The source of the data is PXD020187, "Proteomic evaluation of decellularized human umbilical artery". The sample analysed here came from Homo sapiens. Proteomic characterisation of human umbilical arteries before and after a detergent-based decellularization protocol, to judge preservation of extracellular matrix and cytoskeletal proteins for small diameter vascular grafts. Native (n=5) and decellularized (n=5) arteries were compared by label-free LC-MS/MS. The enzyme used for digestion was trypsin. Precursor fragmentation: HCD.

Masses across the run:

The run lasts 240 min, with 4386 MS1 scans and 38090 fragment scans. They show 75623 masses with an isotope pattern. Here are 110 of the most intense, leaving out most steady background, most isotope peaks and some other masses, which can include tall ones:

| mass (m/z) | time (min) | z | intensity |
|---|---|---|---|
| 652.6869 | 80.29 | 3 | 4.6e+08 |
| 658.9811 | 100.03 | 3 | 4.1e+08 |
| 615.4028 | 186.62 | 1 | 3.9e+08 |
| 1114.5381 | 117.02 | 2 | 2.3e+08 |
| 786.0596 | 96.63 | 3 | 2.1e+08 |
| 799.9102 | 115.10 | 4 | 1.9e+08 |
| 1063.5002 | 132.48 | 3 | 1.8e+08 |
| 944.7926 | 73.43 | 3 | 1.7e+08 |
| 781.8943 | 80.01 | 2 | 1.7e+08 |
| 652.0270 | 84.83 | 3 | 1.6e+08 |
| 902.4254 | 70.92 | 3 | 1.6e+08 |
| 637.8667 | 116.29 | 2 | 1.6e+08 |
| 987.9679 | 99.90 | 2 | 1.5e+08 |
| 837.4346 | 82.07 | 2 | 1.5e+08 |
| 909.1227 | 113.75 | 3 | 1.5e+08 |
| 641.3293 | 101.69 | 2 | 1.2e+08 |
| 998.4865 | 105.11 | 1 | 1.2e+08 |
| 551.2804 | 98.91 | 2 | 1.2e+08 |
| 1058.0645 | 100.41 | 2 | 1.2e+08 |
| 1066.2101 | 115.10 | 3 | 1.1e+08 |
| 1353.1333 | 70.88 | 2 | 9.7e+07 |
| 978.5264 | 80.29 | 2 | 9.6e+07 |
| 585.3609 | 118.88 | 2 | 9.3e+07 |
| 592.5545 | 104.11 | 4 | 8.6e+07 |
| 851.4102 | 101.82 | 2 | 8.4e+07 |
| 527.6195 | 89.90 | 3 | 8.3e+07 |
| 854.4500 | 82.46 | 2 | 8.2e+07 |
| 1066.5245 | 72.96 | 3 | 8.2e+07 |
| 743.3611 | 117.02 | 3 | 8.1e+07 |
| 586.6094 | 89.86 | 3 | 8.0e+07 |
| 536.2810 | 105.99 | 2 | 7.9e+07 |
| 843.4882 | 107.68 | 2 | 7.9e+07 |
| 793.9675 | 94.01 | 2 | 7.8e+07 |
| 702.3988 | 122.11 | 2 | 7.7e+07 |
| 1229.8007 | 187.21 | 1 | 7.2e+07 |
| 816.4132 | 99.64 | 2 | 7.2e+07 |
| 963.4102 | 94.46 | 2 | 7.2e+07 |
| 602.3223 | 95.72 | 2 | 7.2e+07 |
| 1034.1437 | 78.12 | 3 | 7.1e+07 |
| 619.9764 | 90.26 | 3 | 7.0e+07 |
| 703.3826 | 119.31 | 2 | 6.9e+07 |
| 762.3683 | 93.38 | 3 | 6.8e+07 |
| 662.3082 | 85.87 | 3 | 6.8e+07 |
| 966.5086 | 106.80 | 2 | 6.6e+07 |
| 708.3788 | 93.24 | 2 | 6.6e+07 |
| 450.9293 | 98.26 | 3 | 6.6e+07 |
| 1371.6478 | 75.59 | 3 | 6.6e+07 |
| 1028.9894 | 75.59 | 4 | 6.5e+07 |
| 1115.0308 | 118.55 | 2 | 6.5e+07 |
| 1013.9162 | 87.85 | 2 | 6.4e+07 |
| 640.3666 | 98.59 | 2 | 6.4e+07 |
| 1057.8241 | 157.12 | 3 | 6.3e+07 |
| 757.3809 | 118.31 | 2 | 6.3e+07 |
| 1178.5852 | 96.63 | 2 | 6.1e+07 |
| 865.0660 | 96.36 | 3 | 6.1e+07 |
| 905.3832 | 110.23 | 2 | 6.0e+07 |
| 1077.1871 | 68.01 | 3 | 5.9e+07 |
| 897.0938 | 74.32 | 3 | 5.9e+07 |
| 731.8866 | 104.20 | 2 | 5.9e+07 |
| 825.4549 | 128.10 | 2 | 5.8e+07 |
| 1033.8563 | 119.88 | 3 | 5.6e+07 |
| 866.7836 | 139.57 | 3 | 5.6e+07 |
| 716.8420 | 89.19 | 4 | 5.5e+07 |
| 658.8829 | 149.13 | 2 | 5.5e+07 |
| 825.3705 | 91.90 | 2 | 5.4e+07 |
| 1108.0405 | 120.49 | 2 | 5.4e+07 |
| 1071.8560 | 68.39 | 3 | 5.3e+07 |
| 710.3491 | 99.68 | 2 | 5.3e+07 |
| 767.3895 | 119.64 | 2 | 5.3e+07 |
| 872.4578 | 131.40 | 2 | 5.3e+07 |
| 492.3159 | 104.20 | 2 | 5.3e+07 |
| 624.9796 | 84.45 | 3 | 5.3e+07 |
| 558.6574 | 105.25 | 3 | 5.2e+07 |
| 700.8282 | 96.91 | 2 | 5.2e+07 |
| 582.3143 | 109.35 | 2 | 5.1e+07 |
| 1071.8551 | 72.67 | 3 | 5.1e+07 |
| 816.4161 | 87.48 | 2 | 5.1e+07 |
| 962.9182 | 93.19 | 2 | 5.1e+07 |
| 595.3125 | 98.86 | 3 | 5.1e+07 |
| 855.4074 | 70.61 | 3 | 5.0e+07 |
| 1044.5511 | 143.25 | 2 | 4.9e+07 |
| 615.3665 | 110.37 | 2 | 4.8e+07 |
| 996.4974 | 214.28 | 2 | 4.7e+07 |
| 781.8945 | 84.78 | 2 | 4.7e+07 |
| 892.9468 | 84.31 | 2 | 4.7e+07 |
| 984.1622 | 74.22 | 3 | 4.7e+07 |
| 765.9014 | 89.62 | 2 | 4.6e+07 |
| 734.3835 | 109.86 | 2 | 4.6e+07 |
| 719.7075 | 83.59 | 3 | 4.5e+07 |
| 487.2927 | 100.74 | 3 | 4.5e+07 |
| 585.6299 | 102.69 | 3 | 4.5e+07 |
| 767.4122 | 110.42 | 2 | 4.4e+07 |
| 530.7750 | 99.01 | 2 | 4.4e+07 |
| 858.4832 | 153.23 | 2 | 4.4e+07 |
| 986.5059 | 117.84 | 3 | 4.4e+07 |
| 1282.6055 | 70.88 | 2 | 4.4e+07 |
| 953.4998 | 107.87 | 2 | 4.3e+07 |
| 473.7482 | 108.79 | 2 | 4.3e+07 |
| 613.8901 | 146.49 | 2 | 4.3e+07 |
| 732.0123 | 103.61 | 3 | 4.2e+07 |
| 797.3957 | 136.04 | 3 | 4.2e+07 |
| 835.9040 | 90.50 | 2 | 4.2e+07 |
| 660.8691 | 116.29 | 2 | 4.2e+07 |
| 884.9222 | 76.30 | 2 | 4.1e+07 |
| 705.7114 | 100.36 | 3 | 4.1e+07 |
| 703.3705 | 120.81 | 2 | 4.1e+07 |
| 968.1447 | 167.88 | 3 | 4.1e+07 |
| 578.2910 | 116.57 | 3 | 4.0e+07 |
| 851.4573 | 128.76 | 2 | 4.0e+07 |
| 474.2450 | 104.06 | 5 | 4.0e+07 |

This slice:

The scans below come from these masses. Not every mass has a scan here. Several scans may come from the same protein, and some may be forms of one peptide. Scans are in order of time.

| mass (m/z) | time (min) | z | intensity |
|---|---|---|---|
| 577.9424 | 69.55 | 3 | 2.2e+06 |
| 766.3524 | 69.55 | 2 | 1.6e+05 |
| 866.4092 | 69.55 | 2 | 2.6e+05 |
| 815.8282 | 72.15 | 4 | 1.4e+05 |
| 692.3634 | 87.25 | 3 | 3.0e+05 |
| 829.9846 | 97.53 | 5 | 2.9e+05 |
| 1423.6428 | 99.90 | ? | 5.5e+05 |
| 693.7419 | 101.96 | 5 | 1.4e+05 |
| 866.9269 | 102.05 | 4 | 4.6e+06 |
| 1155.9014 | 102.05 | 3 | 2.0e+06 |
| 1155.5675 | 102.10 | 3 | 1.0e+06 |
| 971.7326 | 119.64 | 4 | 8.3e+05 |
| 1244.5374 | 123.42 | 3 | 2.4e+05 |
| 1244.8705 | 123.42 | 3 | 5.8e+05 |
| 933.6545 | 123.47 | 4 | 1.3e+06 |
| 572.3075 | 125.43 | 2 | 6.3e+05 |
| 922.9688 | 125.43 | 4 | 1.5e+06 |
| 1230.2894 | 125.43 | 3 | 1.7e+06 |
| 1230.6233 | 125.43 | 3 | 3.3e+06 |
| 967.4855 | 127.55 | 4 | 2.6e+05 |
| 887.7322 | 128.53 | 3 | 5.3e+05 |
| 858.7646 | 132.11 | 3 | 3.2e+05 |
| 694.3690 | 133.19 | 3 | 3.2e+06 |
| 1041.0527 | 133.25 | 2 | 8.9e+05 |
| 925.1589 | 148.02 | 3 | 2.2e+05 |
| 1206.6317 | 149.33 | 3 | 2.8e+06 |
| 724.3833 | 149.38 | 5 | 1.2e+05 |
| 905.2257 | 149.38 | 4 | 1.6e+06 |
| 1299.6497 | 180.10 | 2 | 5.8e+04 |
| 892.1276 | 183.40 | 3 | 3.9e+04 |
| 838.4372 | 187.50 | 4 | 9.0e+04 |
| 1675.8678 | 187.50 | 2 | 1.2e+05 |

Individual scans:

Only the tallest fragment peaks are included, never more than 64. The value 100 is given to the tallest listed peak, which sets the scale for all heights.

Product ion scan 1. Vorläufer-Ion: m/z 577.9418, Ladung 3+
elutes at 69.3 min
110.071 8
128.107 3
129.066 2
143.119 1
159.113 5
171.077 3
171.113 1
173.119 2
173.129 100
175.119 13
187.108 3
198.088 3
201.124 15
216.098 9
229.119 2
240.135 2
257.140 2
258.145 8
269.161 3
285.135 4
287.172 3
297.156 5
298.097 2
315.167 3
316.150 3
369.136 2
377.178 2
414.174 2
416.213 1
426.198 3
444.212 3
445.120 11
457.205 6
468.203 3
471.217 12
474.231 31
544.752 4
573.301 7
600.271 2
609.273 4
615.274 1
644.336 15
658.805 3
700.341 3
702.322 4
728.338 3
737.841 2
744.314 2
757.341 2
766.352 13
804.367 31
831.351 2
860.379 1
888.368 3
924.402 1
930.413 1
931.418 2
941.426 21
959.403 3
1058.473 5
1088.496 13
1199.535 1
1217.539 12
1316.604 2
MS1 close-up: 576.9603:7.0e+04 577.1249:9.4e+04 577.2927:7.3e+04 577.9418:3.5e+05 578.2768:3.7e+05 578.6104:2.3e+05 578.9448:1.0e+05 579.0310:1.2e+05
Proposed peptides: {"SIGASVEFHC[+57.0215]AVPSDR": "99%"}
Labelled peaks:
* 110.071 = Imm-H
* 129.066 = internal GA
* 143.119 = internal IG-CO
* 159.113 = internal SV-CO
* 171.113 = internal IG
* 173.129 = a2
* 175.119 = y1
* 187.108 = internal SV
* 198.088 = internal GAS-H2O
* 201.124 = b2
* 216.098 = internal GAS
* 229.119 = internal VE
* 240.135 = b3-H2O
* 257.140 = internal FH-CO
* 258.145 = b3
* 285.135 = internal FH
* 298.097 = internal HC[+57.0215]
* 315.167 = internal GASV
* 316.150 = internal SVE
* 369.136 = internal HC[+57.0215]A
* 377.178 = y3
* 414.174 = internal EFH
* 416.213 = b5
* 457.205 = y4-NH3
* 468.203 = internal HC[+57.0215]AV
* 471.217 = y8++
* 474.231 = y4
* 573.301 = y5
* 600.271 = y10-H2O++
* 609.273 = y10++
* 658.805 = y11++
* 702.322 = y12++
* 737.841 = y13++
* 757.341 = y14-H2O++
* 766.352 = y14++
* 804.367 = y7
* 924.402 = y8-NH3
* 941.426 = y8
* 1199.535 = y10-H2O
* 1217.539 = y10
* 1316.604 = y11

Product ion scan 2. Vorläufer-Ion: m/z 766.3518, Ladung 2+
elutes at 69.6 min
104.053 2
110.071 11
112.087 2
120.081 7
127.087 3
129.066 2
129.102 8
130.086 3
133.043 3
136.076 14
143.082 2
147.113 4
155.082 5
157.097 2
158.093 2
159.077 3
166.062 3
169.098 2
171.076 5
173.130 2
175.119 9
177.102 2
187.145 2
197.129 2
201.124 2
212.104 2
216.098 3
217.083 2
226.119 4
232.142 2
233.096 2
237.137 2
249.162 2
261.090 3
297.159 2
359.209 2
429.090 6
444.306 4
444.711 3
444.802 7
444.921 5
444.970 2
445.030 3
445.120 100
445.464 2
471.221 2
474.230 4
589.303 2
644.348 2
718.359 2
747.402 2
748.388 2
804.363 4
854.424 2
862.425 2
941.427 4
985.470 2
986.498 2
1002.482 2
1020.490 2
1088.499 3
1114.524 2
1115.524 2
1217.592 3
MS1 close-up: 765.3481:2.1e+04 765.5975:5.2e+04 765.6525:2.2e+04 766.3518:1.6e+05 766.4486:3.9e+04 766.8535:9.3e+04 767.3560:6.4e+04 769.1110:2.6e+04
Relative to scan 1, this peptide measures about 200.11 Da lighter. The two peak together, so the shorter may have broken off the longer in the ion source. Recurring here: scan 1's y1, y4, y7, y8 and y8++. Moved by the same mass: scan 1's b5 to 216.098 (b3 here).
Proposed peptides: {"GASVEFHC[+57.0215]AVPSDR": "99%"}
Labelled peaks:
* 110.071 = Imm-H
* 112.087 = Imm-R-NH3
* 120.081 = Imm-F
* 129.066 = b2
* 133.043 = Imm-C(cam)
* 158.093 = y1-NH3
* 175.119 = y1
* 216.098 = b3
* 297.159 = b4-H2O
* 471.221 = y8++
* 474.230 = y4
* 644.348 = y6
* 804.363 = y7
* 941.427 = y8
* 1088.499 = y9

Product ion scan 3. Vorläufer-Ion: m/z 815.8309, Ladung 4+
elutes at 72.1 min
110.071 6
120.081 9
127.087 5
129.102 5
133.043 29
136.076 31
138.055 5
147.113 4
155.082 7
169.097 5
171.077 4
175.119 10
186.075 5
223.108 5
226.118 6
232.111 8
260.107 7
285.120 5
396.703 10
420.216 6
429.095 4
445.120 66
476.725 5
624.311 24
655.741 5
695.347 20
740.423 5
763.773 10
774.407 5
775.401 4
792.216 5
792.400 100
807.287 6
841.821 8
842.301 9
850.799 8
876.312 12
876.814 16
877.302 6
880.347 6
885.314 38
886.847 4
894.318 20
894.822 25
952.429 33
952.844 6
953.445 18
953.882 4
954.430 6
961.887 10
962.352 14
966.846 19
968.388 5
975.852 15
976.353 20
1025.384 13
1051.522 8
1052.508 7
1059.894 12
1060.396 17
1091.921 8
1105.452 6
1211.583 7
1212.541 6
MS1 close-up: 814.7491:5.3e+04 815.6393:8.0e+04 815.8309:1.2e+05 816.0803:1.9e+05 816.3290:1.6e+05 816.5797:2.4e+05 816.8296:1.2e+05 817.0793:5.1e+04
Proposed peptides: {"RPC[+57.0215]QNGGQC[+57.0215]HDSESSSYVC[+57.0215]VC[+57.0215]PAGFTGSR": "90%"}
Labelled peaks:
* 110.071 = Imm-H
* 120.081 = Imm-F
* 133.043 = Imm-C(cam)
* 136.076 = Imm-Y
* 169.097 = internal PA
* 175.119 = y1
* 226.118 = internal PAG
* 232.111 = internal VC[+57.0215]-CO
* 260.107 = internal VC[+57.0215]
* 396.703 = y8++
* 420.216 = y4
* 476.725 = y9++
* 624.311 = y6
* 655.741 = b11++
* 695.347 = y7
* 763.773 = b13++
* 774.407 = y8-H2O
* 775.401 = y8-NH3
* 792.400 = y8
* 807.287 = b14++
* 841.821 = b15-H2O++
* 842.301 = b15-NH3++
* 850.799 = b15++
* 885.314 = b16-H2O++
* 894.318 = b16++
* 894.822 = b16++ M+1
* 952.429 = y9
* 953.445 = y9 M+1
* 966.846 = b17-H2O++
* 975.852 = b17++
* 976.353 = b17++ M+1
* 1025.384 = b18++
* 1051.522 = y10
* 1052.508 = y10 M+1
* 1105.452 = b19++

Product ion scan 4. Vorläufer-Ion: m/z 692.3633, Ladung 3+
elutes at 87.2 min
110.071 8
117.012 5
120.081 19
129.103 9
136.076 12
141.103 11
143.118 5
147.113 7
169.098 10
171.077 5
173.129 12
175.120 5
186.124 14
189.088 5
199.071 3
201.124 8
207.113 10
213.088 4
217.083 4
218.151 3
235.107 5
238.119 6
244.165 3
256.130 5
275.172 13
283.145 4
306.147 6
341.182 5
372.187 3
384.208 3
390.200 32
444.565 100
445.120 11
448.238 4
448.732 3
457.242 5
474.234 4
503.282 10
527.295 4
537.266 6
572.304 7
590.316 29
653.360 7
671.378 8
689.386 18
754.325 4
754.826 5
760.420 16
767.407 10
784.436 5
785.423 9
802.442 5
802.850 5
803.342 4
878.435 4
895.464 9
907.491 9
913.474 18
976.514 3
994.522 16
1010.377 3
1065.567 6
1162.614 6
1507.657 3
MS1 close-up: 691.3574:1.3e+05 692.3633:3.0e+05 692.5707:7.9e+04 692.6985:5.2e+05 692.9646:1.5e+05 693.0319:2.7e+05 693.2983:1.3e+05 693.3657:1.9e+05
Proposed peptides: {"PAGGRAGSLKDPDVAELFFK": "90%"}
Labelled peaks:
* 120.081 = Imm-F
* 129.103 = y1-H2O
* 141.103 = a2
* 147.113 = y1
* 169.098 = b2
* 283.145 = b4
* 384.208 = b9++
* 767.407 = b9
* 1065.567 = y9
* 1162.614 = y10-H2O

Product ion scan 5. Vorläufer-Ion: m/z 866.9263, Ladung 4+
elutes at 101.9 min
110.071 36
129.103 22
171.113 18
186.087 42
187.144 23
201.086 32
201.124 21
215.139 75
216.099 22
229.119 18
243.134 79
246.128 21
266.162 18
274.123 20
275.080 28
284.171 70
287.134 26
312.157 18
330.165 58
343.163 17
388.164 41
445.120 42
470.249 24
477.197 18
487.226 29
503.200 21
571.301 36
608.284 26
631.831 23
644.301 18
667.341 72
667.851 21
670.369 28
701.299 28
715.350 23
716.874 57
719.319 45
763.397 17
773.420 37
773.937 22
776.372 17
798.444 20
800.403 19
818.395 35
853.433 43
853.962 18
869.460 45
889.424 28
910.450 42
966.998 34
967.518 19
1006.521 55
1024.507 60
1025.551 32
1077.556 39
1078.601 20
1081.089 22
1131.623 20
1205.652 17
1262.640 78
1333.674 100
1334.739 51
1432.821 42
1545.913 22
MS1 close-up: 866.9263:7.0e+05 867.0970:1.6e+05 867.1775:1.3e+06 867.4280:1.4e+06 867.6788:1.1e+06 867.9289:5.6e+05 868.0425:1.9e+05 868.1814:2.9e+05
Proposed peptides: {"IESSSSQVAEGQTLDLNC[+57.0215]LVAGQAHAQVTWHK": "99%"}
Labelled peaks:
* 110.071 = Imm-H
* 129.103 = y1-H2O
* 171.113 = internal VA
* 186.087 = internal GQ
* 201.086 = internal AE
* 201.124 = internal VT
* 215.139 = a2
* 216.099 = internal SQ
* 229.119 = internal LD
* 243.134 = b2
* 246.128 = internal C[+57.0215]L-CO
* 266.162 = y2-H2O
* 274.123 = internal C[+57.0215]L
* 275.080 = internal NC[+57.0215]
* 284.171 = y2
* 287.134 = internal GQT
* 312.157 = b3-H2O
* 330.165 = b3
* 343.163 = internal DLN
* 388.164 = internal LNC[+57.0215]
* 470.249 = y3
* 487.226 = internal NC[+57.0215]LV
* 571.301 = y4
* 631.831 = y11++
* 667.341 = y12++
* 667.851 = y12++ M+1
* 670.369 = y5
* 716.874 = y13++
* 719.319 = b7
* 773.420 = y14++
* 818.395 = b8
* 853.433 = y15++
* 869.460 = y7
* 889.424 = b9
* 910.450 = y16++
* 966.998 = y17++
* 1006.521 = y8
* 1024.507 = y18++
* 1077.556 = y9
* 1262.640 = y11
* 1333.674 = y12

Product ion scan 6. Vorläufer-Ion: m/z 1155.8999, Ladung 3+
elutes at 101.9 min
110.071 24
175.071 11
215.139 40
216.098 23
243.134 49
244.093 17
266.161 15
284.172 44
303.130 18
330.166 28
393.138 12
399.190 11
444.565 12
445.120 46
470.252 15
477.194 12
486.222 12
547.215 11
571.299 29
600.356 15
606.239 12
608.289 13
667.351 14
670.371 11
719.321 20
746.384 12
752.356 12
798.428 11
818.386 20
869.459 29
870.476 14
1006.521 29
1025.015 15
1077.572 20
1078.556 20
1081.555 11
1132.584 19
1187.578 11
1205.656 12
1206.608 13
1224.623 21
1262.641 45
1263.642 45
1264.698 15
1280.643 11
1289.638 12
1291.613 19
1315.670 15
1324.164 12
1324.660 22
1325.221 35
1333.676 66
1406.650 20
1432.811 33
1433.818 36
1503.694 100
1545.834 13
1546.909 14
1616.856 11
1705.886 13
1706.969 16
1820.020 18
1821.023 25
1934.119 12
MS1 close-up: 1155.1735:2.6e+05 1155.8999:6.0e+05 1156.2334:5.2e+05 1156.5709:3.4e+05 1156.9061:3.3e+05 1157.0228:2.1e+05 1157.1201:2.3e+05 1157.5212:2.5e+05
Relative to scan 5, this peptide measures about 1.00 Da heavier. Shared peaks include scan 5's y4, y5, y7, y8, y9, y11, y12 and y12++. Shifted by that mass, divided by the ion's charge: scan 5's y18++ to 1025.015.
Proposed peptides: {"IESSSSQVAEGQTLDLN[+0.9840]C[+57.0215]LVAGQAHAQVTWHK": "80%", "IESSSSQVAEGQTLDLNC[+57.0215]LVAGQAHAQVTWHK as its M+1 isotope": "15%"}
Labelled peaks, taking the likeliest candidate:
* 110.071 = Imm-H
* 175.071 = internal SS
* 215.139 = a2
* 216.098 = internal SQ
* 243.134 = b2
* 266.161 = y2-H2O
* 284.172 = y2
* 303.130 = internal SSQ
* 330.166 = b3
* 399.190 = b4-H2O
* 470.252 = y3
* 486.222 = b5-H2O
* 571.299 = y4
* 667.351 = y12++
* 670.371 = y5
* 719.321 = b7
* 798.428 = y6
* 818.386 = b8
* 869.459 = y7
* 870.476 = y7 M+1
* 1006.521 = y8
* 1025.015 = y18++
* 1077.572 = y9
* 1081.555 = y19++
* 1224.623 = y22++
* 1262.641 = y11
* 1263.642 = y11 M+1
* 1280.643 = y23-NH3++
* 1315.670 = y12-H2O
* 1324.660 = y24++
* 1333.676 = y12
* 1545.834 = y14
* 1705.886 = y15

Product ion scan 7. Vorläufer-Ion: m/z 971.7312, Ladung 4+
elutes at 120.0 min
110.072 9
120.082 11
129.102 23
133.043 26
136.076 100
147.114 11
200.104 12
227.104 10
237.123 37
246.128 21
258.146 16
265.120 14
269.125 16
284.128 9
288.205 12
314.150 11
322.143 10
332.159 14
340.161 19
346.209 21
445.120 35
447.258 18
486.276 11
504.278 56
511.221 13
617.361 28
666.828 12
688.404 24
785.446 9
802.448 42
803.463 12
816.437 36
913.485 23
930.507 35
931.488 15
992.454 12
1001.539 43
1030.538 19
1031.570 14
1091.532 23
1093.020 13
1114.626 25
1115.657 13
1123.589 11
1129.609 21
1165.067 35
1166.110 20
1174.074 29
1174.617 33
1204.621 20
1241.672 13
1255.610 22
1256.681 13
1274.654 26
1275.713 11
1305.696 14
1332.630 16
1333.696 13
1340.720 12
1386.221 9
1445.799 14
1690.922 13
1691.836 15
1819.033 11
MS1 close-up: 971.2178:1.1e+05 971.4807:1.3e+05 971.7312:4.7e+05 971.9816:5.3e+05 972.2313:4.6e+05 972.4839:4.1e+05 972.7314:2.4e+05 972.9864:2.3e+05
Proposed peptides: {"TYGLM[+15.9949]DSHAVLQISSAKPSDAGTYVC[+57.0215]LAQNALGTAQK as its M+1 isotope": "90%"}
Labelled peaks:
* 110.072 = Imm-H
* 129.102 = y1-H2O
* 133.043 = Imm-C(cam)
* 136.076 = Imm-Y
* 147.114 = y1
* 200.104 = internal AQ
* 237.123 = a2
* 258.146 = y2-NH3
* 265.120 = b2
* 314.150 = internal AQN
* 322.143 = b3
* 346.209 = y3
* 447.258 = y4
* 486.276 = y5-H2O
* 504.278 = y5
* 617.361 = y6
* 666.828 = b12++
* 688.404 = y7
* 802.448 = y8
* 803.463 = y8 M+1
* 913.485 = y9-NH3
* 930.507 = y9
* 931.488 = y27+++
* 1001.539 = y10
* 1114.626 = y11
* 1123.589 = y22-H2O++
* 1165.067 = b23-H2O++
* 1174.074 = b23++
* 1255.610 = b24++
* 1274.654 = y12
* 1332.630 = b12

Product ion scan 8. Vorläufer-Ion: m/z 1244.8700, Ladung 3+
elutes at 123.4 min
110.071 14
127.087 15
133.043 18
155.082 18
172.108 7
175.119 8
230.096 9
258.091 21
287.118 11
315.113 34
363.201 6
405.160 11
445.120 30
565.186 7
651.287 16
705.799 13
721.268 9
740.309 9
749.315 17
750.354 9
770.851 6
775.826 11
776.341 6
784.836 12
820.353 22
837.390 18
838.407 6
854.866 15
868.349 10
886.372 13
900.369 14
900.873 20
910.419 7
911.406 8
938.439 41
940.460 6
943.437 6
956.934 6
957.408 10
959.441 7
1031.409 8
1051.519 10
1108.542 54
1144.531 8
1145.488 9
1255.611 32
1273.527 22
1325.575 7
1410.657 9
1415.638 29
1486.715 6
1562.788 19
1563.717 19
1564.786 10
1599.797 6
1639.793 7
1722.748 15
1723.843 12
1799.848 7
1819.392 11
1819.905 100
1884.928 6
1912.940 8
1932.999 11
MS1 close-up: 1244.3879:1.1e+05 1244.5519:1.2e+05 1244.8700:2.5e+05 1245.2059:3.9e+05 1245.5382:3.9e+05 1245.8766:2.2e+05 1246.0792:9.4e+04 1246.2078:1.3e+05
Proposed peptides: {"GPC[+57.0215]PDGHFYLEHSAAC[+57.0215]LPC[+57.0215]FC[+57.0215]FGITSVC[+57.0215]QSTR as its M+1 isotope": "90%"}
Labelled peaks:
* 110.071 = Imm-H
* 127.087 = a2
* 133.043 = Imm-C(cam)
* 155.082 = b2
* 175.119 = y1
* 230.096 = internal PC[+57.0215]-CO
* 258.091 = internal PC[+57.0215]
* 287.118 = a3
* 315.113 = b3
* 363.201 = y3
* 405.160 = internal PC[+57.0215]F
* 565.186 = internal PC[+57.0215]FC[+57.0215]
* 651.287 = y5
* 705.799 = b12++
* 721.268 = b7
* 740.309 = b13-H2O++
* 749.315 = b13++
* 750.354 = y6
* 775.826 = b14-H2O++
* 776.341 = b14-H2O++ M+1
* 784.836 = b14++
* 820.353 = b15++
* 837.390 = y7
* 838.407 = y7 M+1
* 868.349 = b8
* 900.369 = b16++
* 900.873 = b16++ M+1
* 938.439 = y8
* 1031.409 = b9
* 1051.519 = y9
* 1108.542 = y10
* 1255.611 = y11
* 1273.527 = b11
* 1415.638 = y12
* 1722.748 = y14

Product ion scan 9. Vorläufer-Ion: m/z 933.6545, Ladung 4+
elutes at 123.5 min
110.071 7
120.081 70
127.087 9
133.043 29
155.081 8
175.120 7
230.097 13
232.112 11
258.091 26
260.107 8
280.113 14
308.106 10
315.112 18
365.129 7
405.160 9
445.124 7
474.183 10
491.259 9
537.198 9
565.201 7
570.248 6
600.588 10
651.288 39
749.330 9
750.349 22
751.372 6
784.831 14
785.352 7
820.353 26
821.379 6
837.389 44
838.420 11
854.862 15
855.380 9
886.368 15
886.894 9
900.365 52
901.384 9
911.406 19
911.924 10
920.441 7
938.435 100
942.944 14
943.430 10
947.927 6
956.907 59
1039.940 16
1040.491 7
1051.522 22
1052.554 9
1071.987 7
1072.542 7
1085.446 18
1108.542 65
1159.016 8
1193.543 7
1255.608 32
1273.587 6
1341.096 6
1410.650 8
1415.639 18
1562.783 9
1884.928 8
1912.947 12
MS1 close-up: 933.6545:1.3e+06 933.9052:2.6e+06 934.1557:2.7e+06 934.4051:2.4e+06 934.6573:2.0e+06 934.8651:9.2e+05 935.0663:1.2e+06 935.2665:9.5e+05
Proposed peptides: {"GPC[+57.0215]PDGHFYLEHSAAC[+57.0215]LPC[+57.0215]FC[+57.0215]FGITSVC[+57.0215]QSTR": "99%"}
Labelled peaks:
* 110.071 = Imm-H
* 120.081 = Imm-F
* 127.087 = a2
* 133.043 = Imm-C(cam)
* 155.081 = b2
* 175.120 = y1
* 230.097 = internal PC[+57.0215]-CO
* 232.112 = internal VC[+57.0215]-CO
* 258.091 = internal PC[+57.0215]
* 260.107 = internal VC[+57.0215]
* 280.113 = internal C[+57.0215]F-CO
* 308.106 = internal C[+57.0215]F
* 315.112 = b3
* 365.129 = internal C[+57.0215]FG
* 405.160 = internal PC[+57.0215]F
* 491.259 = y4
* 600.588 = b16+++
* 651.288 = y5
* 750.349 = y6
* 784.831 = b14++
* 820.353 = b15++
* 837.389 = y7
* 900.365 = b16++
* 901.384 = y15-H2O++
* 938.435 = y8
* 956.907 = b17++
* 1051.522 = y9
* 1085.446 = b19++
* 1108.542 = y10
* 1255.608 = y11
* 1415.639 = y12

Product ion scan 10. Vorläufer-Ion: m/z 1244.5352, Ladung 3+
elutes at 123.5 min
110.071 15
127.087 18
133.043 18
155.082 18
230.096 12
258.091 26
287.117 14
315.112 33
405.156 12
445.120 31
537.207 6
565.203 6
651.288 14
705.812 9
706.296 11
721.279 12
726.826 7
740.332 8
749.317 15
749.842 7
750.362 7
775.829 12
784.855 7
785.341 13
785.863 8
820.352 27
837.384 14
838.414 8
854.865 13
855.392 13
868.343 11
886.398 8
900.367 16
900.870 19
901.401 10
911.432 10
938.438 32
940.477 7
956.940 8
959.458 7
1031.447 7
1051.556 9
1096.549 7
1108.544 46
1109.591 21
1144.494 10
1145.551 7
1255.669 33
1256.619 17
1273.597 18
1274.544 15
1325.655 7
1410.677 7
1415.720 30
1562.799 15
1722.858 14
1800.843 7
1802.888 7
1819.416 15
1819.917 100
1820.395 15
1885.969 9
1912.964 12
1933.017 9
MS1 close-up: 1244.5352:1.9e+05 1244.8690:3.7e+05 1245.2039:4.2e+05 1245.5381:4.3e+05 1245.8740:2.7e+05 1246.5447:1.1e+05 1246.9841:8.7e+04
Same neutral mass as scan 9, in a different charge state and at about the same time. Recurring here: scan 9's b3, b15++, b16++, y5, y6, y7, y8 and y10.
Proposed peptides: {"GPC[+57.0215]PDGHFYLEHSAAC[+57.0215]LPC[+57.0215]FC[+57.0215]FGITSVC[+57.0215]QSTR": "99%"}
Labelled peaks:
* 110.071 = Imm-H
* 127.087 = a2
* 133.043 = Imm-C(cam)
* 155.082 = b2
* 287.117 = a3
* 315.112 = b3
* 405.156 = internal PC[+57.0215]F
* 651.288 = y5
* 705.812 = b12++
* 721.279 = b7
* 749.317 = b13++
* 750.362 = y6
* 775.829 = b14-H2O++
* 820.352 = b15++
* 837.384 = y7
* 868.343 = b8
* 900.367 = b16++
* 900.870 = b16++ M+1
* 901.401 = y15-H2O++
* 938.438 = y8
* 1108.544 = y10
* 1144.494 = b10

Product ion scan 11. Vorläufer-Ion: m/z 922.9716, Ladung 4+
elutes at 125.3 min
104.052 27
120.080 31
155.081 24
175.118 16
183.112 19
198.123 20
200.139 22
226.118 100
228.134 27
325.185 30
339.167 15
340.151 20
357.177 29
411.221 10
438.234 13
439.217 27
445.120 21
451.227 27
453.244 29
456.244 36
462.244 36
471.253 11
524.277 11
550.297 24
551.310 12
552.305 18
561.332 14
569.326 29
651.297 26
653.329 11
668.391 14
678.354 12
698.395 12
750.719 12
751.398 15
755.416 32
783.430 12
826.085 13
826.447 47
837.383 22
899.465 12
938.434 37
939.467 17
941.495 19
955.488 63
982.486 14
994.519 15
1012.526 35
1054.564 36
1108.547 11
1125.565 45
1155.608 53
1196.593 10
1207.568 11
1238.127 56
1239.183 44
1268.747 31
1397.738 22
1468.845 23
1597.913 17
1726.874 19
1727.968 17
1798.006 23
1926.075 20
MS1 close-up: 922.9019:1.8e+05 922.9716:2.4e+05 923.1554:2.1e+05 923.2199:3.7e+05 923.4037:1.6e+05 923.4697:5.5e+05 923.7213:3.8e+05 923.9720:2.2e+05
Proposed peptides: {"QVEVIVDTGAMAPGAPQVQAEEAELTVEAGHTATLR": "99%"}
Labelled peaks:
* 104.052 = Imm-M
* 155.081 = internal PG
* 175.118 = y1
* 198.123 = internal PQ-CO
* 200.139 = a2
* 226.118 = internal PQ
* 228.134 = b2
* 325.185 = internal PQV
* 339.167 = b3-H2O
* 340.151 = b3-NH3
* 357.177 = b3
* 438.234 = b4-H2O
* 439.217 = b4-NH3
* 451.227 = internal PGAPQ
* 453.244 = internal PQVQ
* 456.244 = b4
* 524.277 = internal PQVQA
* 550.297 = internal PGAPQV
* 551.310 = b5-H2O
* 552.305 = b5-NH3
* 561.332 = y5
* 569.326 = b5
* 653.329 = internal PQVQAE
* 668.391 = b6
* 698.395 = y6
* 750.719 = y21+++
* 755.416 = y7
* 783.430 = b7
* 826.447 = y8
* 899.465 = y17++
* 941.495 = b9
* 955.488 = y9
* 994.519 = b10-H2O
* 1012.526 = b10
* 1054.564 = y10
* 1125.565 = y21++
* 1155.608 = y11
* 1196.593 = b12-H2O
* 1238.127 = y24++
* 1397.738 = y13
* 1726.874 = y16

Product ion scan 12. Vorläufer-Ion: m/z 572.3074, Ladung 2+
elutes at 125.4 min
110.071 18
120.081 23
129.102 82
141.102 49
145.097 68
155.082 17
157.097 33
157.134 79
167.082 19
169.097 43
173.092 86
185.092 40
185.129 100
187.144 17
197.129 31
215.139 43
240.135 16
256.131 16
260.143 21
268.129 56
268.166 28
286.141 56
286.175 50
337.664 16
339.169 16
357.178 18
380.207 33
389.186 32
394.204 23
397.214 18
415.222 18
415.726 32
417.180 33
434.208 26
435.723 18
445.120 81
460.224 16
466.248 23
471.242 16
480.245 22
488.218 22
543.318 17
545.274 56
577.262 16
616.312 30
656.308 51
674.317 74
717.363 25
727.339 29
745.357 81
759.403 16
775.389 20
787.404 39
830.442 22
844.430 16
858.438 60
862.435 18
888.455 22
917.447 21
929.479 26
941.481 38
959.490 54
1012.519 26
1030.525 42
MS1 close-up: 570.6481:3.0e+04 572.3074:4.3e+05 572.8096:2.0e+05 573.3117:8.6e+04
Proposed peptides: {"LASGQAAGALER": "60%", "ALEAAQQEKR": "5%", "anything else": "35%"}
The fragments do not clearly separate these candidates.
Labelled peaks, taking the likeliest candidate:
* 157.134 = a2
* 185.129 = b2
* 286.141 = y2-H2O
* 471.242 = y4-NH3
* 480.245 = y10++
* 941.481 = y10-H2O
* 959.490 = y10
* 1012.519 = y11-H2O
* 1030.525 = y11

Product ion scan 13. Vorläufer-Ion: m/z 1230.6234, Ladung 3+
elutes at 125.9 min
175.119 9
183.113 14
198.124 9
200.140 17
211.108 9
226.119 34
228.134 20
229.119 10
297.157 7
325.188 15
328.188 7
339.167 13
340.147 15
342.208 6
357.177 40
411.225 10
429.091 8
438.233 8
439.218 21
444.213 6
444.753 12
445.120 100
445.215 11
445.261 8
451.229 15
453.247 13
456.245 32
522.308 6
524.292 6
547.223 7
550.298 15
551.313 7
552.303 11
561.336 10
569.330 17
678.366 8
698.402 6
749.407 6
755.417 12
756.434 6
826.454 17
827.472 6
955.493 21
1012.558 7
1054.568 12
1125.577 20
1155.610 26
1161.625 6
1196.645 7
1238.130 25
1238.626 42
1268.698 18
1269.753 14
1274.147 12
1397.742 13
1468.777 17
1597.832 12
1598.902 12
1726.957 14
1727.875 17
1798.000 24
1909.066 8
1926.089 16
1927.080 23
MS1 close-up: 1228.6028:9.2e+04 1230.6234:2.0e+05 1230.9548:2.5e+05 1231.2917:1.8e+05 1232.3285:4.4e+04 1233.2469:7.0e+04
Proposed peptides: {"QVEVIVDTGAMAPGAPQVQAEEAELTVEAGHTATLR as its M+1 isotope": "85%", "anything else": "15%"}
Labelled peaks:
* 175.119 = y1
* 198.124 = internal PQ-CO
* 200.140 = a2
* 211.108 = b2-NH3
* 226.119 = internal PQ
* 228.134 = b2
* 229.119 = internal VE
* 297.157 = internal APQ
* 325.188 = internal PQV
* 328.188 = internal VEV
* 339.167 = b3-H2O
* 340.147 = b3-NH3
* 342.208 = internal EVI
* 357.177 = b3
* 438.233 = b4-H2O
* 439.218 = b4-NH3
* 451.229 = internal PGAPQ
* 453.247 = internal PQVQ
* 456.245 = b4
* 550.298 = internal PGAPQV
* 552.303 = b5-NH3
* 561.336 = y5
* 569.330 = b5
* 698.402 = y6
* 755.417 = y7
* 826.454 = y8
* 955.493 = y9
* 1054.568 = y10
* 1125.577 = y21++
* 1155.610 = y11
* 1238.130 = y24++
* 1238.626 = y24++ M+1
* 1268.698 = y12
* 1397.742 = y13
* 1468.777 = y14
* 1597.832 = y15

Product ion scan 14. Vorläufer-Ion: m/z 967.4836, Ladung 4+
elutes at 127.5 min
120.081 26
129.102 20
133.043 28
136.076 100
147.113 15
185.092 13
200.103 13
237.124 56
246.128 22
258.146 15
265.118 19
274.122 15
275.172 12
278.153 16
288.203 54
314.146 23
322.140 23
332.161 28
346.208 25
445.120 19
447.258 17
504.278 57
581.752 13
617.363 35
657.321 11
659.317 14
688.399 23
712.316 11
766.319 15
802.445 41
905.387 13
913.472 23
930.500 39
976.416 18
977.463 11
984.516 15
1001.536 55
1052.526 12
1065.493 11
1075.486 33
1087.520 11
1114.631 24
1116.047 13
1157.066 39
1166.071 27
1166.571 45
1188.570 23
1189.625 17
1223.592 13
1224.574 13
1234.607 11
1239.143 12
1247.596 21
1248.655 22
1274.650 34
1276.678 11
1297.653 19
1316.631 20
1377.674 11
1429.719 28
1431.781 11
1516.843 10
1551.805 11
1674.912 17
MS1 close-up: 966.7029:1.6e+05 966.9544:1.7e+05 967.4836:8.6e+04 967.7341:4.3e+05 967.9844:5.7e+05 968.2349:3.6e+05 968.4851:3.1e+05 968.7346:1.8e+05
Proposed peptides: {"TYGLMDSHAVLQISSAKPSDAGTYVC[+57.0215]LAQNALGTAQK": "99%"}
Labelled peaks:
* 129.102 = y1-H2O
* 133.043 = Imm-C(cam)
* 136.076 = Imm-Y
* 147.113 = y1
* 185.092 = internal PS
* 200.103 = internal AQ
* 237.124 = a2
* 246.128 = internal C[+57.0215]L-CO
* 258.146 = y2-NH3
* 265.118 = b2
* 274.122 = internal C[+57.0215]L
* 275.172 = y2
* 314.146 = internal AQN
* 322.140 = b3
* 346.208 = y3
* 447.258 = y4
* 504.278 = y5
* 617.363 = y6
* 688.399 = y7
* 802.445 = y8
* 905.387 = b8
* 913.472 = y9-NH3
* 930.500 = y9
* 976.416 = b9
* 1001.536 = y10
* 1075.486 = b10
* 1114.631 = y11
* 1157.066 = b23-H2O++
* 1166.071 = b23++
* 1166.571 = b23++ M+1
* 1188.570 = b11
* 1247.596 = b24++
* 1274.650 = y12
* 1316.631 = b12
* 1429.719 = b13

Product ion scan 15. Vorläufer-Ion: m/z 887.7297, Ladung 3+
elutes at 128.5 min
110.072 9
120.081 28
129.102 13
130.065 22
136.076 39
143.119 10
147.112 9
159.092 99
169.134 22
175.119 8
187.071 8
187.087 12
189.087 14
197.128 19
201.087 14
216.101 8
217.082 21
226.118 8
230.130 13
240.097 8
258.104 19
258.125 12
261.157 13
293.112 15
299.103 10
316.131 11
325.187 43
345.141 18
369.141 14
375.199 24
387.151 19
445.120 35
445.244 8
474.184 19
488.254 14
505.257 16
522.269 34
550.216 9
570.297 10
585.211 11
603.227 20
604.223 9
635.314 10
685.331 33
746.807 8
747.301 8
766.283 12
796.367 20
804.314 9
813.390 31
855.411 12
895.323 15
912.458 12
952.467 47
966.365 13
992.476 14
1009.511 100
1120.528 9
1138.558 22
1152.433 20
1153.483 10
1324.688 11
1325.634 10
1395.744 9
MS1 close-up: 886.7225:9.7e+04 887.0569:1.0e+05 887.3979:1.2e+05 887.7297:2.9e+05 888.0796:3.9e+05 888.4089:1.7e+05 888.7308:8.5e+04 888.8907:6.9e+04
Proposed peptides: {"SEQEEYEAEGIAWEPVQYFNNK as its M+1 isotope": "90%"}
Labelled peaks:
* 120.081 = Imm-F
* 129.102 = y1-H2O
* 136.076 = Imm-Y
* 147.112 = y1
* 159.092 = Imm-W
* 169.134 = internal PV-CO
* 187.071 = internal EG
* 189.087 = a2
* 197.128 = internal PV
* 201.087 = internal EA
* 217.082 = b2
* 230.130 = internal AW-CO
* 240.097 = internal EQ-H2O
* 258.104 = internal EQ
* 258.125 = internal AW
* 261.157 = y2
* 293.112 = internal EY
* 316.131 = internal WE
* 325.187 = internal PVQ
* 345.141 = b3
* 369.141 = internal EQE-H2O
* 375.199 = y3
* 387.151 = internal EQE
* 474.184 = b4
* 488.254 = internal PVQY
* 505.257 = y8++
* 522.269 = y4
* 550.216 = internal QEEY
* 585.211 = b5-H2O
* 603.227 = b5
* 604.223 = b5 M+1
* 635.314 = internal PVQYF
* 685.331 = y5
* 766.283 = b6
* 796.367 = y6-NH3
* 813.390 = y6
* 895.323 = b7
* 912.458 = y7
* 966.365 = b8
* 992.476 = y8-NH3
* 1009.511 = y8
* 1138.558 = y9
* 1152.433 = b10

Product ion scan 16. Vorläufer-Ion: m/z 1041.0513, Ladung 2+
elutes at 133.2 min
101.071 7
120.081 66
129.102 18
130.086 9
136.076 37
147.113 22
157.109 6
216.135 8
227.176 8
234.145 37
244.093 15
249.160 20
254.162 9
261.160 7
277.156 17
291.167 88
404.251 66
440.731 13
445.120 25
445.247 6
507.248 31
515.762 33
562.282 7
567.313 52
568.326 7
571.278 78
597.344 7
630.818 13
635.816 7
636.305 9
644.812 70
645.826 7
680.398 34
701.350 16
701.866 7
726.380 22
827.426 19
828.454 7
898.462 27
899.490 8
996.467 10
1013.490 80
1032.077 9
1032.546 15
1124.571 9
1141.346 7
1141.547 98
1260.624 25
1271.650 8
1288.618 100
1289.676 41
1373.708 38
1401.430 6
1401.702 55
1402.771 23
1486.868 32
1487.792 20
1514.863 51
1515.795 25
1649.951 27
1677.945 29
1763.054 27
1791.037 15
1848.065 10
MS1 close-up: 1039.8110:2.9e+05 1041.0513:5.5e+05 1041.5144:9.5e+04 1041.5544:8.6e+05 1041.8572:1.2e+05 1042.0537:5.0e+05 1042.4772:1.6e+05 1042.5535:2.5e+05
Proposed peptides: {"RPELTETADQFILYLGSK": "99%"}
Labelled peaks:
* 101.071 = Imm-Q
* 120.081 = Imm-F
* 129.102 = y1-H2O
* 130.086 = y1-NH3
* 136.076 = Imm-Y
* 147.113 = y1
* 216.135 = y2-H2O
* 227.176 = internal IL
* 234.145 = y2
* 244.093 = internal DQ
* 249.160 = internal LY-CO
* 254.162 = b2
* 261.160 = internal FI
* 277.156 = internal LY
* 291.167 = y3
* 404.251 = y4
* 507.248 = b9++
* 567.313 = y5
* 568.326 = y5 M+1
* 571.278 = b10++
* 636.305 = b11-NH3++
* 644.812 = b11++
* 680.398 = y6
* 701.350 = b12++
* 726.380 = b6
* 827.426 = b7
* 898.462 = b8
* 996.467 = b9-NH3
* 1013.490 = b9
* 1032.546 = precursor-NH3++
* 1141.547 = b10
* 1260.624 = a11
* 1288.618 = b11
* 1373.708 = a12
* 1401.702 = b12

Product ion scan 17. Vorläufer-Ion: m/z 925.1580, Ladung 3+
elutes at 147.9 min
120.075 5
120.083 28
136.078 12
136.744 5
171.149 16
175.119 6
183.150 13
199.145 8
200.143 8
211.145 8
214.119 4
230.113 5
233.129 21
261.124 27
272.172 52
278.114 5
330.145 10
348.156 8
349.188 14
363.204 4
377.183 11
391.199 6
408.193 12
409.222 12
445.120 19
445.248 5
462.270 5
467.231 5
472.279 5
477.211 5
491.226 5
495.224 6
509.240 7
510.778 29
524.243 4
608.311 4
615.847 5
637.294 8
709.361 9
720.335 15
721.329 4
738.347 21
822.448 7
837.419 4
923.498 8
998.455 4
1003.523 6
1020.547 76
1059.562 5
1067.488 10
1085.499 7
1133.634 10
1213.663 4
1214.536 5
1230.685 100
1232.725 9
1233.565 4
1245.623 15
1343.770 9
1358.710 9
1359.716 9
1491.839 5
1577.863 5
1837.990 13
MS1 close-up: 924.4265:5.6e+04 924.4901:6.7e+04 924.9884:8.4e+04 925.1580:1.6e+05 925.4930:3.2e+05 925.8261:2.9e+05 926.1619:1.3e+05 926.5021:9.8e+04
Proposed peptides: {"VVPYFTQTPYSFLPLPTIK[+57.0215]DAYR": "90%"}
Labelled peaks:
* 120.083 = Imm-F
* 136.078 = Imm-Y
* 171.149 = a2
* 175.119 = y1
* 183.150 = internal LP-CO
* 199.145 = b2
* 211.145 = internal LP
* 230.113 = internal TQ
* 233.129 = internal PY-CO
* 261.124 = internal PY
* 330.145 = internal PYS-H2O
* 348.156 = internal PYS
* 377.183 = internal FTQ
* 408.193 = internal PYF
* 409.222 = y3
* 445.248 = internal SFLP
* 495.224 = internal PYSF
* 509.240 = internal PYFT
* 510.778 = y8++
* 524.243 = y4
* 608.311 = internal PYSFL
* 615.847 = y10++
* 637.294 = internal PYFTQ
* 709.361 = y5
* 738.347 = internal PYFTQT
* 822.448 = y6
* 923.498 = y7
* 1003.523 = y8-NH3
* 1020.547 = y8
* 1133.634 = y9
* 1213.663 = y10-NH3
* 1230.685 = y10
* 1343.770 = y11
* 1577.863 = y13
* 1837.990 = y15

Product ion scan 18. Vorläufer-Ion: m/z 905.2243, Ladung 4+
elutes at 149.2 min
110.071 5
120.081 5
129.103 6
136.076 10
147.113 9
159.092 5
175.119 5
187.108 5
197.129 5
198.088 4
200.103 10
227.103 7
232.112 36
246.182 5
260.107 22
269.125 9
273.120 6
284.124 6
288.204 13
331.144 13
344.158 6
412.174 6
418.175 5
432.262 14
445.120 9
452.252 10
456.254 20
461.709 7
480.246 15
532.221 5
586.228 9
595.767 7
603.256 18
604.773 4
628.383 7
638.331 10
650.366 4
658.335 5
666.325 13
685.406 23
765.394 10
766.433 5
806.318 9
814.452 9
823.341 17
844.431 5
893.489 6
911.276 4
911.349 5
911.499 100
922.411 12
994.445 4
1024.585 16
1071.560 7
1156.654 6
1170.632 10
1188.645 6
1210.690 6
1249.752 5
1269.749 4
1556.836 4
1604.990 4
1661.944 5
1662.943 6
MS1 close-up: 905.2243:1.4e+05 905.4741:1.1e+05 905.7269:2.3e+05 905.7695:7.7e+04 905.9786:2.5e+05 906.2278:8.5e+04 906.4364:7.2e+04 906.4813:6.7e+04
Proposed peptides: {"C[+57.0215]VASNAYGVAQSVVNLSVHGPPTVSVLPEGPVWVK": "99%"}
Labelled peaks:
* 110.071 = Imm-H
* 129.103 = y1-H2O
* 136.076 = Imm-Y
* 147.113 = y1
* 159.092 = Imm-W
* 187.108 = internal SV
* 197.129 = internal PV
* 200.103 = internal AQ
* 227.103 = internal PE
* 232.112 = a2
* 246.182 = y2
* 260.107 = b2
* 273.120 = internal ASN
* 284.124 = internal PEG
* 331.144 = b3
* 344.158 = internal ASNA
* 418.175 = b4
* 432.262 = y3
* 456.254 = y8++
* 480.246 = internal PEGPV
* 532.221 = b5
* 586.228 = b6-NH3
* 603.256 = b6
* 628.383 = y5
* 666.325 = internal PEGPVW
* 685.406 = y6
* 806.318 = b8-NH3
* 814.452 = y7
* 823.341 = b8
* 893.489 = y8-H2O
* 911.499 = y8
* 922.411 = b9
* 1024.585 = y9
* 1210.690 = y11
* 1661.944 = y16
* 1662.943 = y16 M+1

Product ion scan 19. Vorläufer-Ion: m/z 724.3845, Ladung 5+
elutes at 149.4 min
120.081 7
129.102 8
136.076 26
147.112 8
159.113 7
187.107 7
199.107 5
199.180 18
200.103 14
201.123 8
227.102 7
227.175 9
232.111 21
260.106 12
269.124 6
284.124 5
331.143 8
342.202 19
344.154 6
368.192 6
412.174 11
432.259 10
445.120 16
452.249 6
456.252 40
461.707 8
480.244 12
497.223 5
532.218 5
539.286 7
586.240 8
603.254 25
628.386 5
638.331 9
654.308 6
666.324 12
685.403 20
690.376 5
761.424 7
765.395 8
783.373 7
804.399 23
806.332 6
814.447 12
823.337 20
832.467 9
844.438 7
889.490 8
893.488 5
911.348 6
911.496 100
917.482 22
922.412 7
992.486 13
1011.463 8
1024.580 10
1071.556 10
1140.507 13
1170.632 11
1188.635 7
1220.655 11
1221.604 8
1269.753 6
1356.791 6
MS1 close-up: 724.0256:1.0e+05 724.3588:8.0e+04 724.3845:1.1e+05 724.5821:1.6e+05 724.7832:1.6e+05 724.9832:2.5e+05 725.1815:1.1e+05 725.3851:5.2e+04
Same neutral mass as scan 18, at another charge and at about the same time. Recurring here: scan 18's y1, y3, y5, y6, y7, y8, y8++ and y9.
Proposed peptides: {"C[+57.0215]VASNAYGVAQSVVNLSVHGPPTVSVLPEGPVWVK": "90%"}
Labelled peaks:
* 129.102 = y1-H2O
* 136.076 = Imm-Y
* 147.112 = y1
* 159.113 = internal SV-CO
* 187.107 = internal SV
* 199.107 = internal PT
* 200.103 = internal AQ
* 201.123 = internal LS
* 227.102 = internal PE
* 232.111 = a2
* 260.106 = b2
* 284.124 = internal PEG
* 331.143 = b3
* 344.154 = internal ASNA
* 432.259 = y3
* 456.252 = y8++
* 480.244 = internal PEGPV
* 532.218 = b5
* 603.254 = b6
* 628.386 = y5
* 666.324 = internal PEGPVW
* 685.403 = y6
* 814.447 = y7
* 823.337 = b8
* 893.488 = y8-H2O
* 911.496 = y8
* 922.412 = b9
* 1024.580 = y9

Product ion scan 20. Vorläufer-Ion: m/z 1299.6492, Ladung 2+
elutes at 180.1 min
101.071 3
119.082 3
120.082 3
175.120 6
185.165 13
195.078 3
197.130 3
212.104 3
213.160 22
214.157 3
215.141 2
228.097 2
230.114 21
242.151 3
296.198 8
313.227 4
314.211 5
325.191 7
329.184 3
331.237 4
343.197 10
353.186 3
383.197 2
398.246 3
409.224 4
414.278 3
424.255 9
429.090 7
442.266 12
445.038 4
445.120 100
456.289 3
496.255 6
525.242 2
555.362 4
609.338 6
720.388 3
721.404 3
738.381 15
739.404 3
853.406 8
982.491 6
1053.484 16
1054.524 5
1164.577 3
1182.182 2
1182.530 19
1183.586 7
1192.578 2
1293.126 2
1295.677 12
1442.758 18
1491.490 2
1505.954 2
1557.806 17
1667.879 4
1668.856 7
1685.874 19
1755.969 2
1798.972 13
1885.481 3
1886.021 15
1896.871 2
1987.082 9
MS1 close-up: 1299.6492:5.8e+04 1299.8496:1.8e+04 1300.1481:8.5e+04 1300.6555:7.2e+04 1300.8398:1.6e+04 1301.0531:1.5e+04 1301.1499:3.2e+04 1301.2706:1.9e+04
Proposed peptides: unidentified

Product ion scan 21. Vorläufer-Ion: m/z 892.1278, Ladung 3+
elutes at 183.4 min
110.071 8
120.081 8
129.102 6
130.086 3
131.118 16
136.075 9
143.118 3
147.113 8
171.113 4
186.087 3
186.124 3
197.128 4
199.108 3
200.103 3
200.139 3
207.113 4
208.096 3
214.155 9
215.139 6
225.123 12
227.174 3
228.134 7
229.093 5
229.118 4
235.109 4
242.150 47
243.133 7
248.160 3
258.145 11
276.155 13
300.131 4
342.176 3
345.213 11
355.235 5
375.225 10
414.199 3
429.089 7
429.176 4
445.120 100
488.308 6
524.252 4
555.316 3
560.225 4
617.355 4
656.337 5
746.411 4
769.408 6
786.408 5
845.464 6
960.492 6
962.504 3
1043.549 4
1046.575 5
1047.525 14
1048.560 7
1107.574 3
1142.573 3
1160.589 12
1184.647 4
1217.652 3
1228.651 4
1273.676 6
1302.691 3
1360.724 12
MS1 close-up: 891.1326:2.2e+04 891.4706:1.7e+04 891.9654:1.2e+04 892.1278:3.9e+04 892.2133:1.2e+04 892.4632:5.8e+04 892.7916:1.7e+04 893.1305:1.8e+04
Proposed peptides: {"IQINNAENTMK[+57.0215]SLLSDVEELVEK": "60%", "anything else": "40%"}
Labelled peaks:
* 129.102 = y1-H2O
* 130.086 = y1-NH3
* 147.113 = y1
* 214.155 = a2
* 225.123 = b2-NH3
* 242.150 = b2
* 258.145 = y2-H2O
* 276.155 = y2
* 300.131 = internal NNA
* 342.176 = internal INN
* 355.235 = b3
* 375.225 = y3
* 429.176 = internal NNAE
* 488.308 = y4
* 617.355 = y5
* 845.464 = y7
* 960.492 = y8
* 1047.525 = y9
* 1160.589 = y10
* 1273.676 = y11
* 1360.724 = y12

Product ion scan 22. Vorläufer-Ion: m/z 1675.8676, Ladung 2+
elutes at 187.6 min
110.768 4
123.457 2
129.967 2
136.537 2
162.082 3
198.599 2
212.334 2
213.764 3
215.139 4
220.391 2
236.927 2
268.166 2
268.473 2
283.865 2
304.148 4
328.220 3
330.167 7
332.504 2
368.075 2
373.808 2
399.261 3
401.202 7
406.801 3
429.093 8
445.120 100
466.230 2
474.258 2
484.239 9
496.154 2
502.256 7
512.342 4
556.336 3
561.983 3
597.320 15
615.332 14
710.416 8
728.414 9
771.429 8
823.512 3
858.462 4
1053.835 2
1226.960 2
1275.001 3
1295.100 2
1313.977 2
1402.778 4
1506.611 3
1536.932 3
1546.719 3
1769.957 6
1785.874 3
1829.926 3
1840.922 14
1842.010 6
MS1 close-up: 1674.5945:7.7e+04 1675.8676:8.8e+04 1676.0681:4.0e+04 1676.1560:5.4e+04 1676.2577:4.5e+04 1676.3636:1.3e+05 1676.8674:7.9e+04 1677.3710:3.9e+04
Proposed peptides: {"TDIATLLIPAITTADAGFYLC[+57.0215]VATSPAGTAQAR": "90%"}
Labelled peaks:
* 328.220 = internal TLL
* 330.167 = b3
* 399.261 = internal IATL
* 401.202 = b4
* 474.258 = a5
* 484.239 = b5-H2O
* 502.256 = b5
* 597.320 = b6-H2O
* 615.332 = b6
* 710.416 = b7-H2O
* 728.414 = b7
* 771.429 = y8
* 823.512 = b8-H2O
* 858.462 = y9
* 1840.922 = y18

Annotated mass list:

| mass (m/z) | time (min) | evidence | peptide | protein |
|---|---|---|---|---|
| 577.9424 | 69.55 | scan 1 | SIGASVEFHC[+57.0215]AVPSDR | HSPG2 |
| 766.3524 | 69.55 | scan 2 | GASVEFHC[+57.0215]AVPSDR | HSPG2 |
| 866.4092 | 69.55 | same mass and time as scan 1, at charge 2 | SIGASVEFHC[+57.0215]AVPSDR | HSPG2 |
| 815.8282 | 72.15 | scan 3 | RPC[+57.0215]QNGGQC[+57.0215]HDSESSSYVC[+57.0215]VC[+57.0215]PAGFTGSR | HSPG2 |
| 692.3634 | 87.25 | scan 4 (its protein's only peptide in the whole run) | PAGGRAGSLKDPDVAELFFK | TAOK2 (rests on one peptide) |
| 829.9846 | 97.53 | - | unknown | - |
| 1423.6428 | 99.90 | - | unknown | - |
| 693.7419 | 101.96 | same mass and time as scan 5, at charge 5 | IESSSSQVAEGQTLDLNC[+57.0215]LVAGQAHAQVTWHK | HSPG2 |
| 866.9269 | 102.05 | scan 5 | IESSSSQVAEGQTLDLNC[+57.0215]LVAGQAHAQVTWHK | HSPG2 |
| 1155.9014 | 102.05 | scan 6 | IESSSSQVAEGQTLDLN[+0.9840]C[+57.0215]LVAGQAHAQVTWHK (modification uncertain) | HSPG2 |
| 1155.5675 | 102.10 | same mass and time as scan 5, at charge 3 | IESSSSQVAEGQTLDLNC[+57.0215]LVAGQAHAQVTWHK | HSPG2 |
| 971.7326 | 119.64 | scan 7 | TYGLM[+15.9949]DSHAVLQISSAKPSDAGTYVC[+57.0215]LAQNALGTAQK as its M+1 isotope | HSPG2 |
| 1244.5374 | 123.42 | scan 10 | GPC[+57.0215]PDGHFYLEHSAAC[+57.0215]LPC[+57.0215]FC[+57.0215]FGITSVC[+57.0215]QSTR | HSPG2 |
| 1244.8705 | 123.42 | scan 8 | GPC[+57.0215]PDGHFYLEHSAAC[+57.0215]LPC[+57.0215]FC[+57.0215]FGITSVC[+57.0215]QSTR as its M+1 isotope | HSPG2 |
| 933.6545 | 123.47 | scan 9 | GPC[+57.0215]PDGHFYLEHSAAC[+57.0215]LPC[+57.0215]FC[+57.0215]FGITSVC[+57.0215]QSTR | HSPG2 |
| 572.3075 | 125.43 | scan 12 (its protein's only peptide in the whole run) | LASGQAAGALER (uncertain) | MLYCD, if the peptide is right (rests on one peptide) |
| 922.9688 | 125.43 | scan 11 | QVEVIVDTGAMAPGAPQVQAEEAELTVEAGHTATLR | HSPG2 |
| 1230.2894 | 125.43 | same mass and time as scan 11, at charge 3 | QVEVIVDTGAMAPGAPQVQAEEAELTVEAGHTATLR | HSPG2 |
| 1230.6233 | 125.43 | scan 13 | QVEVIVDTGAMAPGAPQVQAEEAELTVEAGHTATLR as its M+1 isotope | HSPG2 |
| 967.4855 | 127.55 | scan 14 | TYGLMDSHAVLQISSAKPSDAGTYVC[+57.0215]LAQNALGTAQK | HSPG2 |
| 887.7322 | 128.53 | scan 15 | SEQEEYEAEGIAWEPVQYFNNK as its M+1 isotope | MYO1C |
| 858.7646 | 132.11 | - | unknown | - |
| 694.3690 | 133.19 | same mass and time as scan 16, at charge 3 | RPELTETADQFILYLGSK | LAMA4 |
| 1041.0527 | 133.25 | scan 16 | RPELTETADQFILYLGSK | LAMA4 |
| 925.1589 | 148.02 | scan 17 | VVPYFTQTPYSFLPLPTIK[+57.0215]DAYR | HSPG2 |
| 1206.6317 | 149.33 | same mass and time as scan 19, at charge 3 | C[+57.0215]VASNAYGVAQSVVNLSVHGPPTVSVLPEGPVWVK | HSPG2 |
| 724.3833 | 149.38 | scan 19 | C[+57.0215]VASNAYGVAQSVVNLSVHGPPTVSVLPEGPVWVK | HSPG2 |
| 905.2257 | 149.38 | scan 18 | C[+57.0215]VASNAYGVAQSVVNLSVHGPPTVSVLPEGPVWVK | HSPG2 |
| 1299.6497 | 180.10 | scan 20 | unknown | - |
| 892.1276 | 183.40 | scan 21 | IQINNAENTMK[+57.0215]SLLSDVEELVEK (uncertain) | LAMA4, if the peptide is right |
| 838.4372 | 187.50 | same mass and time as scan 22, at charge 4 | TDIATLLIPAITTADAGFYLC[+57.0215]VATSPAGTAQAR | HSPG2 |
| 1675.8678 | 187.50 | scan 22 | TDIATLLIPAITTADAGFYLC[+57.0215]VATSPAGTAQAR | HSPG2 |

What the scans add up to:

- Scans 1, 2, 3, 5, 6, 7, 8, 9, 10, 11, 13, 14, 17, 18, 19 and 22: 10 peptides of Basement membrane-specific heparan sulfate proteoglycan core protein (HSPG2, P98160). These scans cover residues 503-534, 2005-2037, 2441-2472, 3091-3125, 3160-3232, 3412-3427, 3662-3684 and 3851-3879 of its 4391 residues.